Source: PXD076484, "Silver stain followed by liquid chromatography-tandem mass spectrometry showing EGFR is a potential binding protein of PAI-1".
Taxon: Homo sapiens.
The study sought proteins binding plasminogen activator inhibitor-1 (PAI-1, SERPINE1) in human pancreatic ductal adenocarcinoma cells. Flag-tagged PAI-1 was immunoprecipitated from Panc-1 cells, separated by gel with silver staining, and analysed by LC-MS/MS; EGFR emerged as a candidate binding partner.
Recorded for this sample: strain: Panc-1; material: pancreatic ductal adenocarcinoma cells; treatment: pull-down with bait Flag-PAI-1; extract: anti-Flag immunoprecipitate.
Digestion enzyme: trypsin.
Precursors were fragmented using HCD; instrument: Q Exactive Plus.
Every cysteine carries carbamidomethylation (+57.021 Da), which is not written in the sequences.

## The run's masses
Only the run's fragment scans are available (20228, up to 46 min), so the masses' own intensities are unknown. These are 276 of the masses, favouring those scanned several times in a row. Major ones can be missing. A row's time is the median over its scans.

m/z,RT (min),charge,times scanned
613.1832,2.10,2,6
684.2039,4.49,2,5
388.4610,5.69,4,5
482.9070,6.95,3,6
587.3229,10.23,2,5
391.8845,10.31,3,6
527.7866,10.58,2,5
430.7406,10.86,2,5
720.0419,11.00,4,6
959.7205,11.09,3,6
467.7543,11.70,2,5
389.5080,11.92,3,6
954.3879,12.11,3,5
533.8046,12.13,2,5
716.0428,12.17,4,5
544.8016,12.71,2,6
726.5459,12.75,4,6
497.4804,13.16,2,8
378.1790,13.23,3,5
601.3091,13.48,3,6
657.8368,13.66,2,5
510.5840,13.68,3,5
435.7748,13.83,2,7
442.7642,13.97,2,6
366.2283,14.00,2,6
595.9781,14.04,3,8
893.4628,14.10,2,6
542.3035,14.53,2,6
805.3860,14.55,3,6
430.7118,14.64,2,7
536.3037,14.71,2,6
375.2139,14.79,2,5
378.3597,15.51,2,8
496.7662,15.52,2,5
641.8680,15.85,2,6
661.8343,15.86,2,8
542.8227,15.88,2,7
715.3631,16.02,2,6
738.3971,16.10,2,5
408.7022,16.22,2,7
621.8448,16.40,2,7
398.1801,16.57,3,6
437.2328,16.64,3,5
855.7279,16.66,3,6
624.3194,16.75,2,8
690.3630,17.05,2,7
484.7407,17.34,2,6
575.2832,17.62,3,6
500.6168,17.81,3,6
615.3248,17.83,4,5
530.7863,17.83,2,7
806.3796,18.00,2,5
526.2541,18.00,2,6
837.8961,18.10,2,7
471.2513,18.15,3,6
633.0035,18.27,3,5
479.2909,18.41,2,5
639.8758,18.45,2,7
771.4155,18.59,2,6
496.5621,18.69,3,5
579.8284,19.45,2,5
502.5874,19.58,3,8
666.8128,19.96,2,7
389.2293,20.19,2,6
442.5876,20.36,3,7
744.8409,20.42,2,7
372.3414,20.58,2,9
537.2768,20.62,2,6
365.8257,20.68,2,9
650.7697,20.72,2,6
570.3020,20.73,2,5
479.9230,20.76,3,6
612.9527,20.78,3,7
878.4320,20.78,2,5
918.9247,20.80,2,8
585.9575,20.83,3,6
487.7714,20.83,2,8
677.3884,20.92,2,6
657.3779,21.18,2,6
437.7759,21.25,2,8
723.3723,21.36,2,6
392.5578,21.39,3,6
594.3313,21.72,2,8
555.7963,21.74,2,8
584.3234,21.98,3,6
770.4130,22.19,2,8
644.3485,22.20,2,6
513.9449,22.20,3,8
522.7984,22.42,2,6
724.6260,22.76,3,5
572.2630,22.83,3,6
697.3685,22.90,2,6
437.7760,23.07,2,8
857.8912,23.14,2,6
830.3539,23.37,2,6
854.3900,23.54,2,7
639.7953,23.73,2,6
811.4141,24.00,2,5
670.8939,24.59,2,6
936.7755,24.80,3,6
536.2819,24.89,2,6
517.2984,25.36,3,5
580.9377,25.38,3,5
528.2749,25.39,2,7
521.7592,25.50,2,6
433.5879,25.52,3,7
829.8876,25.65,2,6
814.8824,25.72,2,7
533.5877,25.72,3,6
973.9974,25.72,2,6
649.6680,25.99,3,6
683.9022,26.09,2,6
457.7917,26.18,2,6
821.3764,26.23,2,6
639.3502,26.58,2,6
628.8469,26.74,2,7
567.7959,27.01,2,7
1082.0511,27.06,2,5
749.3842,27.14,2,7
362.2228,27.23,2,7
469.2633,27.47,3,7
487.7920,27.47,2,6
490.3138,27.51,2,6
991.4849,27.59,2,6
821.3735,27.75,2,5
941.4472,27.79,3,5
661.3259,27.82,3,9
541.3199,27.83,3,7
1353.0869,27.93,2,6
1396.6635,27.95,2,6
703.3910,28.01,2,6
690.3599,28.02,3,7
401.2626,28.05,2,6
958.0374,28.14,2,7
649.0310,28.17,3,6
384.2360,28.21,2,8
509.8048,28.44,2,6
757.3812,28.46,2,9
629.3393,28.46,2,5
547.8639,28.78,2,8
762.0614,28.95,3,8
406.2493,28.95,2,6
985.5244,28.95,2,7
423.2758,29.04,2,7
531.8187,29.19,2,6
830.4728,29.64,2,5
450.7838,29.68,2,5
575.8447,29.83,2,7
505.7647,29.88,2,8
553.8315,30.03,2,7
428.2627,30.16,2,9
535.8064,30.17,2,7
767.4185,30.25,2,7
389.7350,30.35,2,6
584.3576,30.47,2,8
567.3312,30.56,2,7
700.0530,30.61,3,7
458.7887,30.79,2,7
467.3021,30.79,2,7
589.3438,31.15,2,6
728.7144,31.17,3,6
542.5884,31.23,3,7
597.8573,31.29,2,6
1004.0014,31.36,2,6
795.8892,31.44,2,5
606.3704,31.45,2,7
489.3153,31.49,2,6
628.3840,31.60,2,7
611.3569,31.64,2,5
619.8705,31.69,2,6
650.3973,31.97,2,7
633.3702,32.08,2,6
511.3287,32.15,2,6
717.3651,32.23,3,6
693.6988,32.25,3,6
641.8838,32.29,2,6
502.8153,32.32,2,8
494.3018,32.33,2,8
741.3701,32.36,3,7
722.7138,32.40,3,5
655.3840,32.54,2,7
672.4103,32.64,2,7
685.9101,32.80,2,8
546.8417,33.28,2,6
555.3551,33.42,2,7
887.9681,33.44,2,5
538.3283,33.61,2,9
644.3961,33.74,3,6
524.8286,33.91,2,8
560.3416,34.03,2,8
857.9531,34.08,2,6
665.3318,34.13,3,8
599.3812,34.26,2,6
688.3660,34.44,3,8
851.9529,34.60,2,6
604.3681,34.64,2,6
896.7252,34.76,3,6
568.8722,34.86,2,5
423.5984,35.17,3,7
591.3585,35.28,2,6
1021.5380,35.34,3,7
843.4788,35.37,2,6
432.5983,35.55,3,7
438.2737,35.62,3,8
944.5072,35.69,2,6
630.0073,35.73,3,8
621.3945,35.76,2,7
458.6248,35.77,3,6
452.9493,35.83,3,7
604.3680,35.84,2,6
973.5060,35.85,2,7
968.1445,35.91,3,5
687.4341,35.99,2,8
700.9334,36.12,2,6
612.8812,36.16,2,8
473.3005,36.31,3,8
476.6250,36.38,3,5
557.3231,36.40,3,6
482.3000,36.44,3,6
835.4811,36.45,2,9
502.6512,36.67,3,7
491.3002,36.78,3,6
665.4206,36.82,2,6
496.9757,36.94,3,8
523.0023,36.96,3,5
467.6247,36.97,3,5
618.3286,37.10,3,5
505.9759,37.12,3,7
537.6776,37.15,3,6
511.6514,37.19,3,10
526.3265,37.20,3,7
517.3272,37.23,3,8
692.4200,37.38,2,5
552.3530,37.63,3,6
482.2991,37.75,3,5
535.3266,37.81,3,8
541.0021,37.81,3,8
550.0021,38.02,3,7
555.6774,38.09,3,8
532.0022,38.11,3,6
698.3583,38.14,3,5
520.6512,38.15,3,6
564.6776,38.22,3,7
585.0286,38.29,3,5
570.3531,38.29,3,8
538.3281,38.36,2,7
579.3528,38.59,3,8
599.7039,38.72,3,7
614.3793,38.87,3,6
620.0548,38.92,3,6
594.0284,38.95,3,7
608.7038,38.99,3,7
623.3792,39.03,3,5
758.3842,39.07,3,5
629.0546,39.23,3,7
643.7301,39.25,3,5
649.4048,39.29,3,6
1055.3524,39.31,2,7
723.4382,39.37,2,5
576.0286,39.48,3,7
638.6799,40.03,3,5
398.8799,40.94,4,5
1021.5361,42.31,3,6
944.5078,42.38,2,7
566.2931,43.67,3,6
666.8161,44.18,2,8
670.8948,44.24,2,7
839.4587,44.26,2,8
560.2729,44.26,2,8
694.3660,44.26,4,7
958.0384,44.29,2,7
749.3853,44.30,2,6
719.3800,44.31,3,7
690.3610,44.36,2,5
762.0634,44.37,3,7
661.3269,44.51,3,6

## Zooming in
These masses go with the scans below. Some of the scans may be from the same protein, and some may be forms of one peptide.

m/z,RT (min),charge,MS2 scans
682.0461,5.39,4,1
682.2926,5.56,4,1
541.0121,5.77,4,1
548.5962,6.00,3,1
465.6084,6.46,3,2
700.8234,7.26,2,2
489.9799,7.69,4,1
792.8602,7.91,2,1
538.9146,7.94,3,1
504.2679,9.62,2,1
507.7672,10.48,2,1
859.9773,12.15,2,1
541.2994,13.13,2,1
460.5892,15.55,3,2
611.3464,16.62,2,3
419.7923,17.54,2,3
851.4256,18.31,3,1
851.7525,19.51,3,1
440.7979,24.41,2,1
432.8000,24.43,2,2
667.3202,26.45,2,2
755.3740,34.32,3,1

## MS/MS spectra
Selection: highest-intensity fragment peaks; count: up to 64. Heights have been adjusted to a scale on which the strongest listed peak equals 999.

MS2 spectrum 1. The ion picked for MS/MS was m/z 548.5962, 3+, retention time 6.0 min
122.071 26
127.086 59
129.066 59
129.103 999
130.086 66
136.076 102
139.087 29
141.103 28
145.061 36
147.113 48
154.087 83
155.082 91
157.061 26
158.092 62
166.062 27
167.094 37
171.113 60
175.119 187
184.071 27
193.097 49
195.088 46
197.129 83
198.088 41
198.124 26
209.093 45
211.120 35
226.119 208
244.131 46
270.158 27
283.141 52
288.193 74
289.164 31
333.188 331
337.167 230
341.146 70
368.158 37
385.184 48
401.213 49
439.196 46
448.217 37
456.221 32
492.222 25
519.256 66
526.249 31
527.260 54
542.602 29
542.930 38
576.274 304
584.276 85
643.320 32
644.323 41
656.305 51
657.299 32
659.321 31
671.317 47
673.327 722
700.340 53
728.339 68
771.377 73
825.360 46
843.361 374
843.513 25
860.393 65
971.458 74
Suggested sequence: [+42.0106]-ARDAAGSGDKPGADTGR, probability 85%
Peaks accounted for: 673.327 = y7, 843.361 = b9, 333.188 = y3, 576.274 = y6, 337.167 = y7(2+), 226.119 = int(PGA), 175.119 = y1, 155.082 = int(PG), 584.276 = b6, 971.458 = b10, 341.146 = int(PGAD), 728.339 = b8, 519.256 = y5, 158.092 = y1-NH3, 129.066 = int(AG), 127.086 = int(PG-CO), 527.260 = b5, 700.340 = a8, 656.305 = b14(2+), 193.097 = b3(2+), 401.213 = y8(2+), 385.184 = b3, 671.317 = b7, 825.360 = b9-H2O, 439.196 = b4-NH3, 244.131 = int(DK), 542.930 = prec-NH3(3+), 448.217 = y4, 368.158 = b3-NH3, 145.061 = int(GS), 456.221 = b4, 643.320 = a7, 526.249 = b11-NH3(2+), 542.602 = prec-H2O(3+), 270.158 = b2

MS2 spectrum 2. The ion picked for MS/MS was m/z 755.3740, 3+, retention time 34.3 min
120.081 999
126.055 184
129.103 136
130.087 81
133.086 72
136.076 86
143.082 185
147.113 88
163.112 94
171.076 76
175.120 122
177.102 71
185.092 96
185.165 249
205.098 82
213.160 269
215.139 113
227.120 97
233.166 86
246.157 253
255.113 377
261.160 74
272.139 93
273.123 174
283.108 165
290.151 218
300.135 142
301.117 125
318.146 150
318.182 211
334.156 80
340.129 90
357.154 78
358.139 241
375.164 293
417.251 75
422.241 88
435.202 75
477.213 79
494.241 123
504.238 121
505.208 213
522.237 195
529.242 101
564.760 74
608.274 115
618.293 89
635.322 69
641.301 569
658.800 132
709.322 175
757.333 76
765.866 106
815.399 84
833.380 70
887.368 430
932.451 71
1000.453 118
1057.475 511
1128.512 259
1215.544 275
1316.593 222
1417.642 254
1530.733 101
Suggested sequence: no peptide assigned

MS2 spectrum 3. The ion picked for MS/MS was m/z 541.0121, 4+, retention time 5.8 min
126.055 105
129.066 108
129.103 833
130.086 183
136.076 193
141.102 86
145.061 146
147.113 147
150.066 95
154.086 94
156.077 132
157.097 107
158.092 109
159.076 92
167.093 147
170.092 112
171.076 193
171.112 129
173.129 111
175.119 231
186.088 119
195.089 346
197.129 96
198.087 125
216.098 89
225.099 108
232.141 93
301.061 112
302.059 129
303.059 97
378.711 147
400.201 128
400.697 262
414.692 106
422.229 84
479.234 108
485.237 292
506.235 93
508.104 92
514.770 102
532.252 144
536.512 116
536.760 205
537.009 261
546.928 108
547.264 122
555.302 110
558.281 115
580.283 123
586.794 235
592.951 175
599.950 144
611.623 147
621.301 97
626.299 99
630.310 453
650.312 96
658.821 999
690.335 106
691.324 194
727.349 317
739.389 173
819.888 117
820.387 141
Suggested sequence: QSLGHGQHGSGSGQSPSPSRGR, probability 99%
Peaks accounted for: 658.821 = y14(2+), 630.310 = y13(2+), 195.089 = int(GH), 727.349 = y15(2+), 485.237 = y15(3+), 537.009 = prec-NH3(4+) isotope, 586.794 = y12(2+), 175.119 = y1, 536.760 = prec-NH3(4+), 691.324 = b7-NH3, 130.086 = y3(3+), 739.389 = y7-NH3, 167.093 = int(GH-CO), 611.623 = y19(3+), 378.711 = y7(2+), 145.061 = int(GS), 820.387 = y17(2+) isotope, 171.112 = int(LG), 198.087 = b2-H2O, 580.283 = b6, 547.264 = y17(3+) isotope, 186.088 = int(GQ), 819.888 = y17(2+), 536.512 = prec-H2O(4+), 558.281 = y11(2+), 555.302 = y5-NH3, 158.092 = y1-NH3, 546.928 = y17(3+), 690.335 = b7-H2O, 414.692 = b8-NH3(2+), 514.770 = y10(2+), 621.301 = y13-H2O(2+), 650.312 = y14-NH3(2+), 506.235 = b5-NH3, 232.141 = y2, 216.098 = b2, 422.229 = y8(2+)

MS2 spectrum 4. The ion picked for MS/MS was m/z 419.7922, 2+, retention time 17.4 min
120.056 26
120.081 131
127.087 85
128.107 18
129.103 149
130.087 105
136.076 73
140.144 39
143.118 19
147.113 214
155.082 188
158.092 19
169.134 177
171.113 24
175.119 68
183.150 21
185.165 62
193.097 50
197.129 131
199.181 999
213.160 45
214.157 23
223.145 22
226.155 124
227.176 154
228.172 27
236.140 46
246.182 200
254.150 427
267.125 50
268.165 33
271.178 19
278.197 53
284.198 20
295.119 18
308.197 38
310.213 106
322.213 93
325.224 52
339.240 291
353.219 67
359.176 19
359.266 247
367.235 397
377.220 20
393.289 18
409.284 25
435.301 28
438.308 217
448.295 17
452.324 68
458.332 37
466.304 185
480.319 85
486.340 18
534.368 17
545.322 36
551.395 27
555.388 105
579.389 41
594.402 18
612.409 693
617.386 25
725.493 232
Suggested sequence: LLGPVLVK, probability 99%
Peaks accounted for: 199.181 = a2, 612.409 = y6, 254.150 = int(GPV), 367.235 = int(LGPV), 359.266 = y3, 725.493 = y7, 147.113 = y1, 246.182 = y2, 155.082 = int(GP), 169.134 = int(PV-CO), 227.176 = b2, 129.103 = y1-H2O, 197.129 = int(PV), 310.213 = int(PVL), 555.388 = y5, 130.087 = y1-NH3, 127.087 = int(GP-CO), 480.319 = b5, 452.324 = a5, 185.165 = int(VL-CO), 278.197 = y5(2+), 213.160 = int(VL), 458.332 = y4, 268.165 = int(LGP), 228.172 = y2-H2O, 409.284 = int(PVLV), 171.113 = int(LG), 284.198 = b3, 143.118 = int(LG-CO)

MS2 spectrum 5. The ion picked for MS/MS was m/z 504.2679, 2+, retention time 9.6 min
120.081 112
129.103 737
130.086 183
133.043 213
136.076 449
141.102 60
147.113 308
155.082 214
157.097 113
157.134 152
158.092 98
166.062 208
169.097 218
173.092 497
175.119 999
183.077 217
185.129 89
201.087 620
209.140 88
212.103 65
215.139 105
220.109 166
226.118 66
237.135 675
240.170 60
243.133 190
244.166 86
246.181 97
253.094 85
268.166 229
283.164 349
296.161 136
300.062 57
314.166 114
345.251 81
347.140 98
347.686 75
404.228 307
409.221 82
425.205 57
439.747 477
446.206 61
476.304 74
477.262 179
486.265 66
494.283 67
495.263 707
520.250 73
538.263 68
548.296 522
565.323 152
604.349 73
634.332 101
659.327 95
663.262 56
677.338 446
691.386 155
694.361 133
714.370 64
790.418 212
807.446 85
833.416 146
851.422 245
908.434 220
Suggested sequence: EALEAYRR, probability 99%
Peaks accounted for: 175.119 = y1, 495.263 = prec-H2O(2+), 201.087 = b2, 548.296 = y4-NH3, 173.092 = a2, 439.747 = y7(2+), 136.076 = immonium Y, 677.338 = y5-NH3, 283.164 = y4(2+), 404.228 = y6(2+), 183.077 = b2-H2O, 790.418 = y6-NH3, 243.133 = int(LE), 477.262 = y3-NH3, 565.323 = y4, 157.134 = int(AL-CO), 833.416 = b7, 296.161 = b3-H2O, 694.361 = y5, 215.139 = int(LE-CO), 158.092 = y1-NH3, 185.129 = int(AL), 807.446 = y6, 347.686 = y5(2+), 520.250 = int(EAYR), 494.283 = y3, 425.205 = b4-H2O

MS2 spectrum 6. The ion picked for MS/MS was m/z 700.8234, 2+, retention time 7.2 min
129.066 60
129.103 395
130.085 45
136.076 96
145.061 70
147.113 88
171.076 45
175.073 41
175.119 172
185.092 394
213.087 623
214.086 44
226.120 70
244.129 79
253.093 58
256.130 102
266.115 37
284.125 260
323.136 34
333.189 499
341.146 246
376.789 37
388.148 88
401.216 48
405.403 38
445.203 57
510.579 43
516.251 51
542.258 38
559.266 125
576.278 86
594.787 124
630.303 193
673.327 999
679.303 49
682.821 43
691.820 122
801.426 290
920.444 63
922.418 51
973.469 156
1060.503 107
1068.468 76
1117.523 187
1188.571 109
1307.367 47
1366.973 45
Relative to scan 1, the neutral mass is about 243.13 Da lighter. Shared peaks include that scan's y1, y3, y6, y7 and y8(2+). Moved by the same mass: that scan's b4 to 213.087 (b2 here), b5 to 284.125 (b3 here), b6 to 341.146 (b4 here).
Suggested sequence: [+26.0157]-DAAGSGDKPGADTGR, probability 85%
Peaks accounted for: 673.327 = y7, 213.087 = b2, 333.189 = y3, 185.092 = a2, 801.426 = y8, 284.125 = b3, 341.146 = b4, 630.303 = y14(2+), 1117.523 = y12, 175.119 = y1, 973.469 = y10, 559.266 = y12(2+), 594.787 = y13(2+), 691.820 = prec-H2O(2+), 1188.571 = y13, 1060.503 = y11, 256.130 = a3, 576.278 = y6, 244.129 = int(DK), 1068.468 = b12, 145.061 = int(GS), 226.120 = int(PGA), 129.066 = int(AG), 401.216 = y8(2+), 266.115 = b3-H2O, 323.136 = b4-H2O

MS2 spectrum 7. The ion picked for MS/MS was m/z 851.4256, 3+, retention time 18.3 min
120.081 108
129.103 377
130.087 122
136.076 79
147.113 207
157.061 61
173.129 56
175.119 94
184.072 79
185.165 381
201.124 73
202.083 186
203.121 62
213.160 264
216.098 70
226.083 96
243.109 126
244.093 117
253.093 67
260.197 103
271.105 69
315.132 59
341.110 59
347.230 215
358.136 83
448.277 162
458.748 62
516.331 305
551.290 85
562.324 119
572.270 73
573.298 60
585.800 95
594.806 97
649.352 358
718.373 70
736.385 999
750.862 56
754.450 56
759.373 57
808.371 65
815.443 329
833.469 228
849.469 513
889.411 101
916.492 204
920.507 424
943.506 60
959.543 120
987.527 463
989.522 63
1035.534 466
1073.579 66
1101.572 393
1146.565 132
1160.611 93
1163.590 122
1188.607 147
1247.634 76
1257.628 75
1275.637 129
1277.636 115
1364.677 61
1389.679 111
Suggested sequence: VLFRPSDTANSSNQDALSSNTSLK, probability 99%
Peaks accounted for: 736.385 = y7, 849.469 = y8, 1035.534 = y10, 987.527 = b9, 920.507 = y9, 1101.572 = b10, 185.165 = a2, 129.103 = y1-H2O, 649.352 = y6, 815.443 = b7, 516.331 = b4, 213.160 = b2, 347.230 = y3, 147.113 = y1, 916.492 = b8, 202.083 = int(NS), 448.277 = y4, 1188.607 = b11, 1146.565 = y11-NH3, 1275.637 = b12, 243.109 = int(NQ), 1163.590 = y11, 130.087 = y1-NH3, 562.324 = y5, 244.093 = int(QD), 1277.636 = y12, 1389.679 = b13, 120.081 = immonium F, 260.197 = y2, 594.806 = b11(2+), 585.800 = b11-H2O(2+), 1160.611 = a11, 551.290 = b10(2+), 358.136 = int(NQD), 184.072 = int(NS-H2O), 1247.634 = a12, 1257.628 = b12-H2O, 201.124 = int(LS), 718.373 = y7-H2O, 216.098 = int(NT), 1073.579 = a10, 808.371 = b15-NH3(2+), 458.748 = b8(2+), 1364.677 = y13, 573.298 = y11-H2O(2+), 315.132 = int(QDA), 759.373 = b14(2+), 173.129 = int(LS-CO), 750.862 = b14-NH3(2+)

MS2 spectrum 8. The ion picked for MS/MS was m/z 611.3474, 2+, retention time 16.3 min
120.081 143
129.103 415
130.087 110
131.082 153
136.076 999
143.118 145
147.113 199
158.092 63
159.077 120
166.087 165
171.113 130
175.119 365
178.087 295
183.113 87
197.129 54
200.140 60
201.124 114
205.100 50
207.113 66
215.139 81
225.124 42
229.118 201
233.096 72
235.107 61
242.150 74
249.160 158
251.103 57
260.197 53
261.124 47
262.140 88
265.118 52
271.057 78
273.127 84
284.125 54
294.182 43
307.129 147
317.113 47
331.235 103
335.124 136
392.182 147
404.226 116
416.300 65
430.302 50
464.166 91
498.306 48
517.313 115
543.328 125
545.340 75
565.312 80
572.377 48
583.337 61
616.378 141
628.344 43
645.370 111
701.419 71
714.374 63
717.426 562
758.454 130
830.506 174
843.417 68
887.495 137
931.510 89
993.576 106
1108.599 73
Suggested sequence: LDYITAEIKR, probability 99%
Peaks accounted for: 136.076 = immonium Y, 717.426 = y6, 175.119 = y1, 229.118 = b2, 830.506 = y7, 392.182 = b3, 616.378 = y5, 201.124 = a2, 993.576 = y8, 545.340 = y4, 1108.599 = y9, 416.300 = y3, 158.092 = y1-NH3

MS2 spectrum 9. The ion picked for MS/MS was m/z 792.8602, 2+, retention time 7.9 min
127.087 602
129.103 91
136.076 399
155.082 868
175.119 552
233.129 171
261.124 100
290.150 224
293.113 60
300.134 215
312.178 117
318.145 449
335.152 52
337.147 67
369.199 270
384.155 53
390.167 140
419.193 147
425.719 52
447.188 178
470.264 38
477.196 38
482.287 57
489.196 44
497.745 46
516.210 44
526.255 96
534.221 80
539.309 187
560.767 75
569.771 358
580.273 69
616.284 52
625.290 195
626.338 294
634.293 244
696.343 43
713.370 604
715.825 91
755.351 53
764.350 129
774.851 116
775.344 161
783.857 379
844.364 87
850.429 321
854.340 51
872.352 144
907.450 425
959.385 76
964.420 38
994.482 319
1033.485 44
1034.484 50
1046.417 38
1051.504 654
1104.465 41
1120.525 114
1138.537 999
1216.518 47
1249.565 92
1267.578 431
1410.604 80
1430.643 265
Suggested sequence: GPYESGSGHSSGLGHR, probability 99%
Peaks accounted for: 1138.537 = y12, 155.082 = b2, 1051.504 = y11, 713.370 = y7, 127.087 = a2, 175.119 = y1, 318.145 = b3, 1267.578 = y13, 907.450 = y9, 136.076 = immonium Y, 783.857 = prec-H2O(2+), 569.771 = y12(2+), 850.429 = y8, 994.482 = y10, 626.338 = y6, 369.199 = y3, 1430.643 = y14, 634.293 = y13(2+), 290.150 = a3, 300.134 = b3-H2O, 625.290 = y13-H2O(2+), 539.309 = y5, 447.188 = b4, 233.129 = int(PY-CO), 419.193 = a4, 872.352 = b9, 390.167 = int(PYE), 764.350 = y15(2+), 312.178 = y2, 1120.525 = y12-H2O, 261.124 = int(PY), 526.255 = y11(2+), 1249.565 = y13-H2O, 715.825 = y14(2+), 844.364 = a9, 534.221 = b5, 1410.604 = b15, 959.385 = b10, 560.767 = y12-H2O(2+), 293.113 = int(YE), 482.287 = y4, 755.351 = y15-H2O(2+), 425.719 = y8(2+), 854.340 = b9-H2O, 1034.484 = y11-NH3, 1216.518 = b13, 497.745 = y10(2+), 516.210 = b5-H2O, 1033.485 = y11-H2O, 696.343 = y7-NH3, 477.196 = int(PYES), 1046.417 = b11

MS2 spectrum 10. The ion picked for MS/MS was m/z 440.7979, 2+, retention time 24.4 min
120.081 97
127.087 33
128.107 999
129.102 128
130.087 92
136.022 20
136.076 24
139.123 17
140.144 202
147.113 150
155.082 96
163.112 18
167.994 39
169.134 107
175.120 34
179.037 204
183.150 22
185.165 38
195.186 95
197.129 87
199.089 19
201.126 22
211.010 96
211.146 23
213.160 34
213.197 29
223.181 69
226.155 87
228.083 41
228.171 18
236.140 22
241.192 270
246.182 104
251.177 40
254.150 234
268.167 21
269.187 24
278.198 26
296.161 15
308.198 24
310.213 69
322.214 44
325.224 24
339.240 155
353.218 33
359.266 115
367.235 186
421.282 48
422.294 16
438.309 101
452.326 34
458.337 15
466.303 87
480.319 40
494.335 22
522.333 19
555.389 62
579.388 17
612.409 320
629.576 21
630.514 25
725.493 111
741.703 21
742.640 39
Compared with scan 4, this peptide measures about 42.01 Da heavier. Recurring here: that scan's y1, y2, y3, y4, y5, y5(2+), y6 and y7. Moved by the same mass: scan 4's b2 to 269.187, b5 to 522.333.
Suggested sequence: [+42.0106]-LLGPVLVK, probability 85%
Peaks accounted for: 128.107 = a1, 612.409 = y6, 241.192 = a2, 254.150 = int(GPV), 367.235 = int(LGPV), 147.113 = y1, 129.102 = y1-H2O, 359.266 = y3, 725.493 = y7, 169.134 = int(PV-CO), 246.182 = y2, 155.082 = int(GP), 130.087 = y1-NH3, 197.129 = int(PV), 310.213 = int(PVL), 555.389 = y5, 251.177 = b2-H2O, 185.165 = int(VL-CO), 213.160 = int(VL), 127.087 = int(GP-CO), 278.198 = y5(2+), 269.187 = b2, 308.198 = b3-H2O, 494.335 = a5, 268.167 = int(LGP), 522.333 = b5, 228.171 = y2-H2O, 458.337 = y4

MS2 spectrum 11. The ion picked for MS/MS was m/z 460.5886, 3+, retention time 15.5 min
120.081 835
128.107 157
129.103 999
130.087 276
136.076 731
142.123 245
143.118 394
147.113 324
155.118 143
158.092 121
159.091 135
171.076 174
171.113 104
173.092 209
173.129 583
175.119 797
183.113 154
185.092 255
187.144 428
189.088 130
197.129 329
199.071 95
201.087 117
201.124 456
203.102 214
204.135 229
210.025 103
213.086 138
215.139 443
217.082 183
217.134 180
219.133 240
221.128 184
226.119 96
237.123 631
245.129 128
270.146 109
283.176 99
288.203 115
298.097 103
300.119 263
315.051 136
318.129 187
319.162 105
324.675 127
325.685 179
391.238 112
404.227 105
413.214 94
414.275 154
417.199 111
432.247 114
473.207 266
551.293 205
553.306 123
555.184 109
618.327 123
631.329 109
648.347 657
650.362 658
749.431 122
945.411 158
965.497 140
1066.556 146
Suggested sequence: KIM[+15.9949]NQVFQSLR, probability 90%
Peaks accounted for: 120.081 = immonium F, 175.119 = y1, 650.362 = y5, 325.685 = y5(2+), 749.431 = y6, 158.092 = y1-NH3, 288.203 = y2, 631.329 = b5

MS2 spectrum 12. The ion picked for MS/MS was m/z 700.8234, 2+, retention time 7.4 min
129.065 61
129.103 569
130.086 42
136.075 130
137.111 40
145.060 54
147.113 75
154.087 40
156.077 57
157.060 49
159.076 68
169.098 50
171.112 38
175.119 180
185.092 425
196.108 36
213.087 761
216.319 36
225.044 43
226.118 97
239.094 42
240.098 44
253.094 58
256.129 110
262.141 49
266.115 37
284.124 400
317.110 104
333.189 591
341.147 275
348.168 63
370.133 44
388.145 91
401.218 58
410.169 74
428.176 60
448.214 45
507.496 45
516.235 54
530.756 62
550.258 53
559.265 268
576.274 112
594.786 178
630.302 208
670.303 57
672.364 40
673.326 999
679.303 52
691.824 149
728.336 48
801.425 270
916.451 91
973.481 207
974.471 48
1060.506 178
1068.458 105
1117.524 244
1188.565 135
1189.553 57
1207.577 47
The same precursor as scan 6 and at about the same time. Shared peaks include scan 6's y8(2+), y10, y11, y12, y12(2+), y13, y13(2+) and y14(2+).
Suggested sequence: [+26.0157]-DAAGSGDKPGADTGR, probability 85%
Peaks accounted for: 673.326 = y7, 213.087 = b2, 333.189 = y3, 185.092 = a2, 284.124 = b3, 341.147 = b4, 801.425 = y8, 559.265 = y12(2+), 1117.524 = y12, 630.302 = y14(2+), 973.481 = y10, 175.119 = y1, 1060.506 = y11, 594.786 = y13(2+), 691.824 = prec-H2O(2+), 1188.565 = y13, 576.274 = y6, 256.129 = a3, 1068.458 = b12, 317.110 = int(GSGD), 226.118 = int(PGA), 916.451 = y9, 410.169 = b5-H2O, 159.076 = int(TG), 530.756 = y11(2+), 129.065 = int(AG), 428.176 = b5, 401.218 = y8(2+), 145.060 = int(GS), 550.258 = y12-H2O(2+), 448.214 = y4, 266.115 = b3-H2O

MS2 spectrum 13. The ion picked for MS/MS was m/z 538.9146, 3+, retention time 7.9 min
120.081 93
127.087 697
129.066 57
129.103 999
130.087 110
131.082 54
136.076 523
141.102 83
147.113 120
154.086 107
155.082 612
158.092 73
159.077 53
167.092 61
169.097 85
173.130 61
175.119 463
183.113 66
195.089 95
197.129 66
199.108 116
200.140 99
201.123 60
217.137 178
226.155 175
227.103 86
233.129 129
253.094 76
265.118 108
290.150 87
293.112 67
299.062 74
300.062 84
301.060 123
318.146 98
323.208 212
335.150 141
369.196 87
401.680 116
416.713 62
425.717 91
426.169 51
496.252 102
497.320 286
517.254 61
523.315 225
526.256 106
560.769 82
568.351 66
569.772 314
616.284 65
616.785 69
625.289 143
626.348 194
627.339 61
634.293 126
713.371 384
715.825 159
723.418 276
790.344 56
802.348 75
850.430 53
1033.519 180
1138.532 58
Suggested sequence: GPYESGSSHSSGLGHR, probability 90%
Peaks accounted for: 127.087 = a2, 155.082 = b2, 136.076 = immonium Y, 175.119 = y1, 713.371 = y7, 318.146 = b3, 425.717 = y8(2+), 290.150 = a3, 158.092 = y1-NH3, 416.713 = y8-H2O(2+), 850.430 = y8

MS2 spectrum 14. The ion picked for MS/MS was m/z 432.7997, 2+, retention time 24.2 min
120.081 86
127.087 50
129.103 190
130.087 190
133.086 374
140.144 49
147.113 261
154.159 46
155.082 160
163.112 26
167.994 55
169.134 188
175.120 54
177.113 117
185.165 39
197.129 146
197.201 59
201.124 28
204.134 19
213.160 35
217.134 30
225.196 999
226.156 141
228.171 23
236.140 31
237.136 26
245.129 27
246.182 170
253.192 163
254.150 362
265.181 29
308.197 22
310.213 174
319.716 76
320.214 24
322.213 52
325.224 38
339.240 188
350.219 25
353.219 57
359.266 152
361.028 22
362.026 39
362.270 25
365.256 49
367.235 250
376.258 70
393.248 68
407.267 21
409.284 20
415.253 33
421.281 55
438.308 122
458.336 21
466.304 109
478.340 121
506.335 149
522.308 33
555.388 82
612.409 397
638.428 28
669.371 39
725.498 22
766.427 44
Compared with scan 4, the neutral mass is about 26.01 Da heavier. Recurring here: that scan's y1, y2, y3, y4, y5, y6 and y7. Shifted by that mass: that scan's b2 to 253.192, b3 to 310.213, b5 to 506.335.
Suggested sequence: [+26.0157]-LLGPVLVK, probability 90%
Peaks accounted for: 225.196 = a2, 612.409 = y6, 254.150 = int(GPV), 147.113 = y1, 367.235 = int(LGPV), 130.087 = y1-NH3, 129.103 = y1-H2O, 169.134 = int(PV-CO), 310.213 = b3, 246.182 = y2, 253.192 = b2, 155.082 = int(GP), 359.266 = y3, 506.335 = b5, 197.129 = int(PV), 478.340 = a5, 555.388 = y5, 127.087 = int(GP-CO), 185.165 = int(VL-CO), 213.160 = int(VL), 228.171 = y2-H2O, 725.498 = y7, 407.267 = b4, 458.336 = y4, 409.284 = int(PVLV)

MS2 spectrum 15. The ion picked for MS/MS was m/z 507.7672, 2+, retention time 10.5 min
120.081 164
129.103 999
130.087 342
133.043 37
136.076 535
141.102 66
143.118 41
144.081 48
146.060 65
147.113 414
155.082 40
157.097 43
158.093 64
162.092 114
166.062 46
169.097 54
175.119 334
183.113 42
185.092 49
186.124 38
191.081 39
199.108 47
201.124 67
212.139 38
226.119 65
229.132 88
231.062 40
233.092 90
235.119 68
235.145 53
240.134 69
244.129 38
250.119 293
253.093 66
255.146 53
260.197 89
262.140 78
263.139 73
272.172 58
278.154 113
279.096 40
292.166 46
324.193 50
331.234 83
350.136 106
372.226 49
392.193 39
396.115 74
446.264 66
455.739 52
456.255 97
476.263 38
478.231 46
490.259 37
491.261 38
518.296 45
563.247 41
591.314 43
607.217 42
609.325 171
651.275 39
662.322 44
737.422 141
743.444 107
Suggested sequence: NYKYDALK, probability 99%
Peaks accounted for: 129.103 = y1-H2O, 136.076 = immonium Y, 147.113 = y1, 130.087 = y1-NH3, 250.119 = a2, 609.325 = y5, 737.422 = y6, 350.136 = int(YDA), 260.197 = y2, 331.234 = y3, 446.264 = y4, 478.231 = int(KYDA), 591.314 = y5-H2O

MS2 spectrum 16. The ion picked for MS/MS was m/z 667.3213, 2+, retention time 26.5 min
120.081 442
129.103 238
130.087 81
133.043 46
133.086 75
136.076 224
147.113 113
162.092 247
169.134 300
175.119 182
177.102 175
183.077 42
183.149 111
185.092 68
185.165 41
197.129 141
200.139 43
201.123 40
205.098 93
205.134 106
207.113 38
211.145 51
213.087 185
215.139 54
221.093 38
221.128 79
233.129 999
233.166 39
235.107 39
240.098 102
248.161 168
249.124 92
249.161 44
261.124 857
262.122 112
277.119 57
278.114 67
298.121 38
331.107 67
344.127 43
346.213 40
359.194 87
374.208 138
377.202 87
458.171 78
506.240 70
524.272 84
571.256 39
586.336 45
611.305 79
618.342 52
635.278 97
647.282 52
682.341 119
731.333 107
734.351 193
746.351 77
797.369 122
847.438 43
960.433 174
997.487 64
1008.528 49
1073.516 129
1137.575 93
Suggested sequence: no peptide assigned

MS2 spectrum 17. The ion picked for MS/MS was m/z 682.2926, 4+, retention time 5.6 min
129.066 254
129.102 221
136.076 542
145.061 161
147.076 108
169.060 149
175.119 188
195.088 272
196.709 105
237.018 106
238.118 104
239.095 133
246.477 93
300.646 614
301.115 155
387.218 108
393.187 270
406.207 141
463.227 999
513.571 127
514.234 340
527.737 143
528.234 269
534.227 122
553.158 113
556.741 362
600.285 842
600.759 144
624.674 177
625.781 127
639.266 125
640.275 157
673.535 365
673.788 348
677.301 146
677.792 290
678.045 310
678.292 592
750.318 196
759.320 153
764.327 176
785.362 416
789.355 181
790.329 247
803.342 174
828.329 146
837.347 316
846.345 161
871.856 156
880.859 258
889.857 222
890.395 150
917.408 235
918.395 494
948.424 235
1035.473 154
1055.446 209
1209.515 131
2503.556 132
Suggested sequence: SGQ[+0.9840]SSRGEQHGSSSGSSSSYGQHGSGSR, probability 50% or SGQSSRGEQ[+0.9840]HGSSSGSSSSYGQHGSGSR, probability 40%
The site of the modification is ambiguous.
Peaks accounted for, assuming the first: 463.227 = y5, 600.285 = y6, 300.646 = y6(2+), 678.292 = b14-H2O(2+), 136.076 = immonium Y, 918.395 = b9, 785.362 = y8, 556.741 = b11(2+), 837.347 = b18-H2O(2+), 678.045 = prec-NH3(4+), 677.792 = prec-H2O(4+), 195.088 = int(HG), 393.187 = y8(2+), 528.234 = b10(2+), 880.859 = b19-H2O(2+), 790.329 = b8, 948.424 = y9, 889.857 = b19(2+), 1055.446 = b10, 750.318 = b16-H2O(2+), 175.119 = y1, 789.355 = y24(3+), 764.327 = y16(2+), 803.342 = b25(3+), 145.061 = b2, 846.345 = b18(2+), 640.275 = y13-NH3(2+), 1035.473 = y10, 759.320 = b16(2+), 890.395 = a9, 677.301 = y14(2+), 406.207 = y4, 1209.515 = y12

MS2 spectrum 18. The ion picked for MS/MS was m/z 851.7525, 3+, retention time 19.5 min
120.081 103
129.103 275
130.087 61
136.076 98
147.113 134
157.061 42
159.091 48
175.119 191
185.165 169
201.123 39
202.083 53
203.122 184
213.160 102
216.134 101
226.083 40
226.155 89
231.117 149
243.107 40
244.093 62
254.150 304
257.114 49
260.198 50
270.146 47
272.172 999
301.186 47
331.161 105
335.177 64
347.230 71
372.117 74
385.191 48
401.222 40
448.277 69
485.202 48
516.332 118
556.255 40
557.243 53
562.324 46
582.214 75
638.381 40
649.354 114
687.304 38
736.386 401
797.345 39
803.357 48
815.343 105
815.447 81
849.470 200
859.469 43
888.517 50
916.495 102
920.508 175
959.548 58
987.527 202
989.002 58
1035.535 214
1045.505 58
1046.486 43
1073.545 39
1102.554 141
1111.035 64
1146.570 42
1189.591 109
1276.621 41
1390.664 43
Compared with scan 7, the neutral mass is about 0.98 Da heavier. The peaks in common include scan 7's y3, y4, y5, y6, y7, y8, y9 and y10. Shifted by that mass: scan 7's b10 to 1102.554, b11 to 1189.591, b12 to 1276.621, b13 to 1390.664.
Suggested sequence: VLFRPSDTAN[+0.9840]SSNQDALSSNTSLK, probability 99%
Peaks accounted for: 736.386 = y7, 129.103 = y1-H2O, 1035.535 = y10, 987.527 = b9, 849.470 = y8, 920.508 = y9, 185.165 = a2, 1102.554 = b10, 147.113 = y1, 516.332 = b4, 649.354 = y6, 1189.591 = b11, 120.081 = immonium F, 213.160 = b2, 916.495 = b8, 815.447 = b7, 347.230 = y3, 448.277 = y4, 244.093 = int(QD), 130.087 = y1-NH3, 202.083 = int(SN), 260.198 = y2, 562.324 = y5, 1390.664 = b13, 1146.570 = y11-NH3, 1276.621 = b12, 243.107 = int(NQ), 201.123 = int(LS)

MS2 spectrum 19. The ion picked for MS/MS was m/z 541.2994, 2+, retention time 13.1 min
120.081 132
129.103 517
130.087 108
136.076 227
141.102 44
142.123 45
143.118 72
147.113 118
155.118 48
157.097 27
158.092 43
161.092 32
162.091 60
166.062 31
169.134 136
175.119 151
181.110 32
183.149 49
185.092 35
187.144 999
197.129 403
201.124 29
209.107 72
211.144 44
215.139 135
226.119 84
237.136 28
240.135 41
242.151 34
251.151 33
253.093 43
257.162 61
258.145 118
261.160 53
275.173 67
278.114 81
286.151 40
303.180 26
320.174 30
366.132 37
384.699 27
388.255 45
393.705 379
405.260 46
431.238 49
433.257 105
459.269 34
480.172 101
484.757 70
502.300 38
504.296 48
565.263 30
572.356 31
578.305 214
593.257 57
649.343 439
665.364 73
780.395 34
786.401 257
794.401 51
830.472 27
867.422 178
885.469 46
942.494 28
Suggested sequence: [+26.0157]-IGVHAFQQR, probability 85%
Peaks accounted for: 649.343 = y5, 197.129 = b2, 393.705 = y6(2+), 786.401 = y6, 578.305 = y4, 175.119 = y1, 169.134 = a2, 120.081 = immonium F, 433.257 = b4, 431.238 = y3, 504.296 = b5, 405.260 = a4, 885.469 = y7, 158.092 = y1-NH3, 286.151 = y2-NH3, 942.494 = y8, 303.180 = y2

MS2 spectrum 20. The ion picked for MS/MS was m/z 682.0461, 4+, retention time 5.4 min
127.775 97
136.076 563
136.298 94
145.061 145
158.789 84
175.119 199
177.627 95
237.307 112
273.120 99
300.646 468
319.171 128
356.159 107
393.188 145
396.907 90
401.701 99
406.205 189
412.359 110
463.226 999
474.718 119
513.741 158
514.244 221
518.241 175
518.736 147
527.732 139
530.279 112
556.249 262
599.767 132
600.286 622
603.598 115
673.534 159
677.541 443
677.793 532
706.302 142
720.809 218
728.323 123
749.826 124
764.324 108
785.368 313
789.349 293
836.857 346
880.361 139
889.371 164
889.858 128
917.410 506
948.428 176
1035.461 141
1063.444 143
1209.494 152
Suggested sequence: SGQSSRGEQHGSSSGSSSSYGQHGSGSR, probability 99%
Peaks accounted for: 463.226 = y5, 600.286 = y6, 136.076 = immonium Y, 677.793 = prec-NH3(4+), 917.410 = b9, 300.646 = y6(2+), 677.541 = prec-H2O(4+), 836.857 = b18-H2O(2+), 785.368 = y8, 789.349 = b8, 556.249 = b11(2+), 720.809 = y15(2+), 175.119 = y1, 406.205 = y4, 948.428 = y9, 889.371 = b19(2+), 518.736 = b10-H2O(2+), 145.061 = b2, 393.188 = y8(2+), 1063.444 = b22(2+), 706.302 = b15-H2O(2+), 1035.461 = y10, 527.732 = b10(2+), 880.361 = b19-H2O(2+), 599.767 = b12(2+), 319.171 = y3, 474.718 = y9(2+), 764.324 = y16(2+), 356.159 = y7-NH3(2+), 273.120 = b3

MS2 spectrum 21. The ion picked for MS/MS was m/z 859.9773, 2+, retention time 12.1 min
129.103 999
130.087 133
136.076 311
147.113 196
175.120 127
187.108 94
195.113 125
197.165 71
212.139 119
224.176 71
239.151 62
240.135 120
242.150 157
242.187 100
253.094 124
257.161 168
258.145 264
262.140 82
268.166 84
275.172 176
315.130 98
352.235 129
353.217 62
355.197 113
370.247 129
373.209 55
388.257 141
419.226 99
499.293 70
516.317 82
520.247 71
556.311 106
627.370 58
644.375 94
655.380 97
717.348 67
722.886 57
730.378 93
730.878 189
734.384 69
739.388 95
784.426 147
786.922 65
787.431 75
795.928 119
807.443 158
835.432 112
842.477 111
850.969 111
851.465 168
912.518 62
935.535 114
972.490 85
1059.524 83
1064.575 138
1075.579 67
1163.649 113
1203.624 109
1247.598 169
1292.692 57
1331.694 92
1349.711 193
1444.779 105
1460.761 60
Suggested sequence: KLQGEVEKYQQLQK, probability 99%
Peaks accounted for: 129.103 = y1-H2O, 136.076 = immonium Y, 258.145 = y2-NH3, 147.113 = y1, 1349.711 = y11, 730.878 = y12-NH3(2+), 275.172 = y2, 851.465 = prec-NH3(2+), 257.161 = y2-H2O, 807.443 = y6, 242.150 = int(LQ), 784.426 = b7, 388.257 = y3, 1064.575 = y8, 130.087 = y1-NH3, 370.247 = b3, 352.235 = b3-H2O, 795.928 = y13(2+), 935.535 = y7, 1163.649 = y9, 850.969 = prec-H2O(2+), 1203.624 = b10, 556.311 = b5, 1444.779 = b12, 242.187 = b2, 315.130 = int(QGE), 655.380 = b6, 739.388 = y12(2+), 644.375 = y5, 730.378 = y12-H2O(2+), 1331.694 = b11, 516.317 = y4, 787.431 = b13(2+) isotope, 224.176 = b2-H2O, 499.293 = y4-NH3, 1075.579 = b9, 786.922 = b13(2+), 353.217 = b3-NH3, 912.518 = b8, 1460.761 = y12-NH3, 1292.692 = y10, 722.886 = b12(2+)

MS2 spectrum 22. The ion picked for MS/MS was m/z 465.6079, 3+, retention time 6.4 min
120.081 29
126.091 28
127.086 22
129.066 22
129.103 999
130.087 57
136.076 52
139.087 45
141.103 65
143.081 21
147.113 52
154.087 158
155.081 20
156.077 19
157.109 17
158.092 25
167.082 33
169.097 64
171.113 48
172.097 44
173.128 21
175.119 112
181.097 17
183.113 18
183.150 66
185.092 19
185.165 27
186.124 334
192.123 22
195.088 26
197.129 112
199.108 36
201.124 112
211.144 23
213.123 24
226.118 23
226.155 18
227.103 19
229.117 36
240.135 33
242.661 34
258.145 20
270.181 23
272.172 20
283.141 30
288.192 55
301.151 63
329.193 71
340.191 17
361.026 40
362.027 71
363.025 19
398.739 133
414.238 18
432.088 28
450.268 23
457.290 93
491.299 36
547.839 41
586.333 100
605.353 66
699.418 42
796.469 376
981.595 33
Suggested sequence: GKDIGKPIEKGPR, probability 99%
Peaks accounted for: 796.469 = y7, 186.124 = b2, 398.739 = y7(2+), 175.119 = y1, 586.333 = y5, 457.290 = y4, 329.193 = y3, 605.353 = y11(2+), 169.097 = b2-NH3, 301.151 = b3, 699.418 = y6, 547.839 = y10(2+), 199.108 = b4-NH3(2+), 491.299 = y9(2+), 981.595 = y9, 283.141 = b3-H2O, 158.092 = y1-NH3, 272.172 = y2, 414.238 = b4, 157.109 = y1-H2O, 340.191 = b7-NH3(2+)

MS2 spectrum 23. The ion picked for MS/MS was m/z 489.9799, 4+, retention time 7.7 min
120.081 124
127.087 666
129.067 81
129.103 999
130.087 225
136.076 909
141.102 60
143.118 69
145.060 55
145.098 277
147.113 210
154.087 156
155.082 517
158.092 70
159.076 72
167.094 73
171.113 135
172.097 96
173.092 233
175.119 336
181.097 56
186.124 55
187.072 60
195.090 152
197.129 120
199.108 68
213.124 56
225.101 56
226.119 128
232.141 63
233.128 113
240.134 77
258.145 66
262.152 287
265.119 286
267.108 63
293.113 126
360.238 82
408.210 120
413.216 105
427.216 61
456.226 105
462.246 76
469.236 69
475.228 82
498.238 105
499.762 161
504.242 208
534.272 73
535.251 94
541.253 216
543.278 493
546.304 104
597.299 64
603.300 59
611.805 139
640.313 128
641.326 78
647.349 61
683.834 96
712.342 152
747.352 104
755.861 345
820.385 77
Compared with scan 9, the neutral mass is about 372.18 Da heavier. The peaks in common include that scan's b2 and y1. Shifted by that mass, divided by the ion's charge: scan 9's y8(2+) to 611.805 (y11(2+) here), y10(2+) to 683.834 (y13(2+) here), y11(2+) to 712.342 (y14(2+) here), y12(2+) to 755.861 (y15(2+) here), y13(2+) to 820.385 (y16(2+) here).
Suggested sequence: GPYESGSGHSSGLGHRESR, probability 99%
Peaks accounted for: 136.076 = immonium Y, 127.087 = a2, 155.082 = b2, 543.278 = y10(2+), 755.861 = y15(2+), 175.119 = y1, 262.152 = y2, 265.119 = int(YE-CO), 504.242 = y15(3+), 499.762 = y9(2+), 195.090 = int(GH), 712.342 = y14(2+), 611.805 = y11(2+), 171.113 = int(GL), 640.313 = y12(2+), 293.113 = int(YE), 408.210 = y11(3+), 456.226 = y13(3+), 747.352 = y15-NH3(2+), 683.834 = y13(2+), 475.228 = y14(3+), 240.134 = int(SGL-H2O), 820.385 = y16(2+), 167.094 = int(GH-CO), 534.272 = y10-H2O(2+), 158.092 = y1-NH3, 143.118 = int(GL-CO), 258.145 = int(SGL), 427.216 = y12(3+), 603.300 = y11-NH3(2+), 225.101 = int(HS), 145.060 = int(SG)

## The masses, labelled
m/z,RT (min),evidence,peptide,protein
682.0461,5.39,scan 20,SGQSSRGEQHGSSSGSSSSYGQHGSGSR,"HRNR, a contaminant"
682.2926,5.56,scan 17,SGQ[+0.9840]SSRGEQHGSSSGSSSSYGQHGSGSR (site uncertain),"HRNR, a contaminant"
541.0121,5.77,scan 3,QSLGHGQHGSGSGQSPSPSRGR,"HRNR, a contaminant"
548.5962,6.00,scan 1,[+42.0106]-ARDAAGSGDKPGADTGR,MRPL53
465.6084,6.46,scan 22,GKDIGKPIEKGPR,EDF1
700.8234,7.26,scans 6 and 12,[+26.0157]-DAAGSGDKPGADTGR,MRPL53
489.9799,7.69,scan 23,GPYESGSGHSSGLGHRESR,"HRNR, a contaminant"
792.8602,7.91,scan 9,GPYESGSGHSSGLGHR,"HRNR, a contaminant"
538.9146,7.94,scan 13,GPYESGSSHSSGLGHR,"HRNR, a contaminant"
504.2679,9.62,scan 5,EALEAYRR,POLE3
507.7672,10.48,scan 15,NYKYDALK,C2orf76
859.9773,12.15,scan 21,KLQGEVEKYQQLQK,PFDN6
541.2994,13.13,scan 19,[+26.0157]-IGVHAFQQR,ISG15
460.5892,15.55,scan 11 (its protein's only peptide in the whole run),KIM[+15.9949]NQVFQSLR,FKBP15 (rests on one peptide)
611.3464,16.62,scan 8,LDYITAEIKR,PFDN6
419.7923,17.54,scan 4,LLGPVLVK,PFDN6
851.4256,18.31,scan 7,VLFRPSDTANSSNQDALSSNTSLK,MMGT1
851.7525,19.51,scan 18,VLFRPSDTAN[+0.9840]SSNQDALSSNTSLK,MMGT1
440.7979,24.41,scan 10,[+42.0106]-LLGPVLVK,PFDN6
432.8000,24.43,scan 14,[+26.0157]-LLGPVLVK,PFDN6
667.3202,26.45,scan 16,no label,-
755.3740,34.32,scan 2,no label,-

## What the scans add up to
- Scans 1, 6 and 12: 2 peptides of Large ribosomal subunit protein mL53 (MRPL53, Q96EL3). These scans cover residues 96-112 of its 112 residues.
- Scans 3, 9, 13, 17, 20 and 23: 5 peptides of Hornerin (HRNR, Q86YZ3), a common contaminant. These scans cover residues 992-1013, 1038-1056, 1508-1523 and 1904-1931 of its 2850 residues.
- Scans 4, 8, 10, 14 and 21: 3 peptides of Prefoldin subunit 6 (PFDN6, O15212). These scans cover residues 8-21, 59-66 and 80-89 of its 129 residues.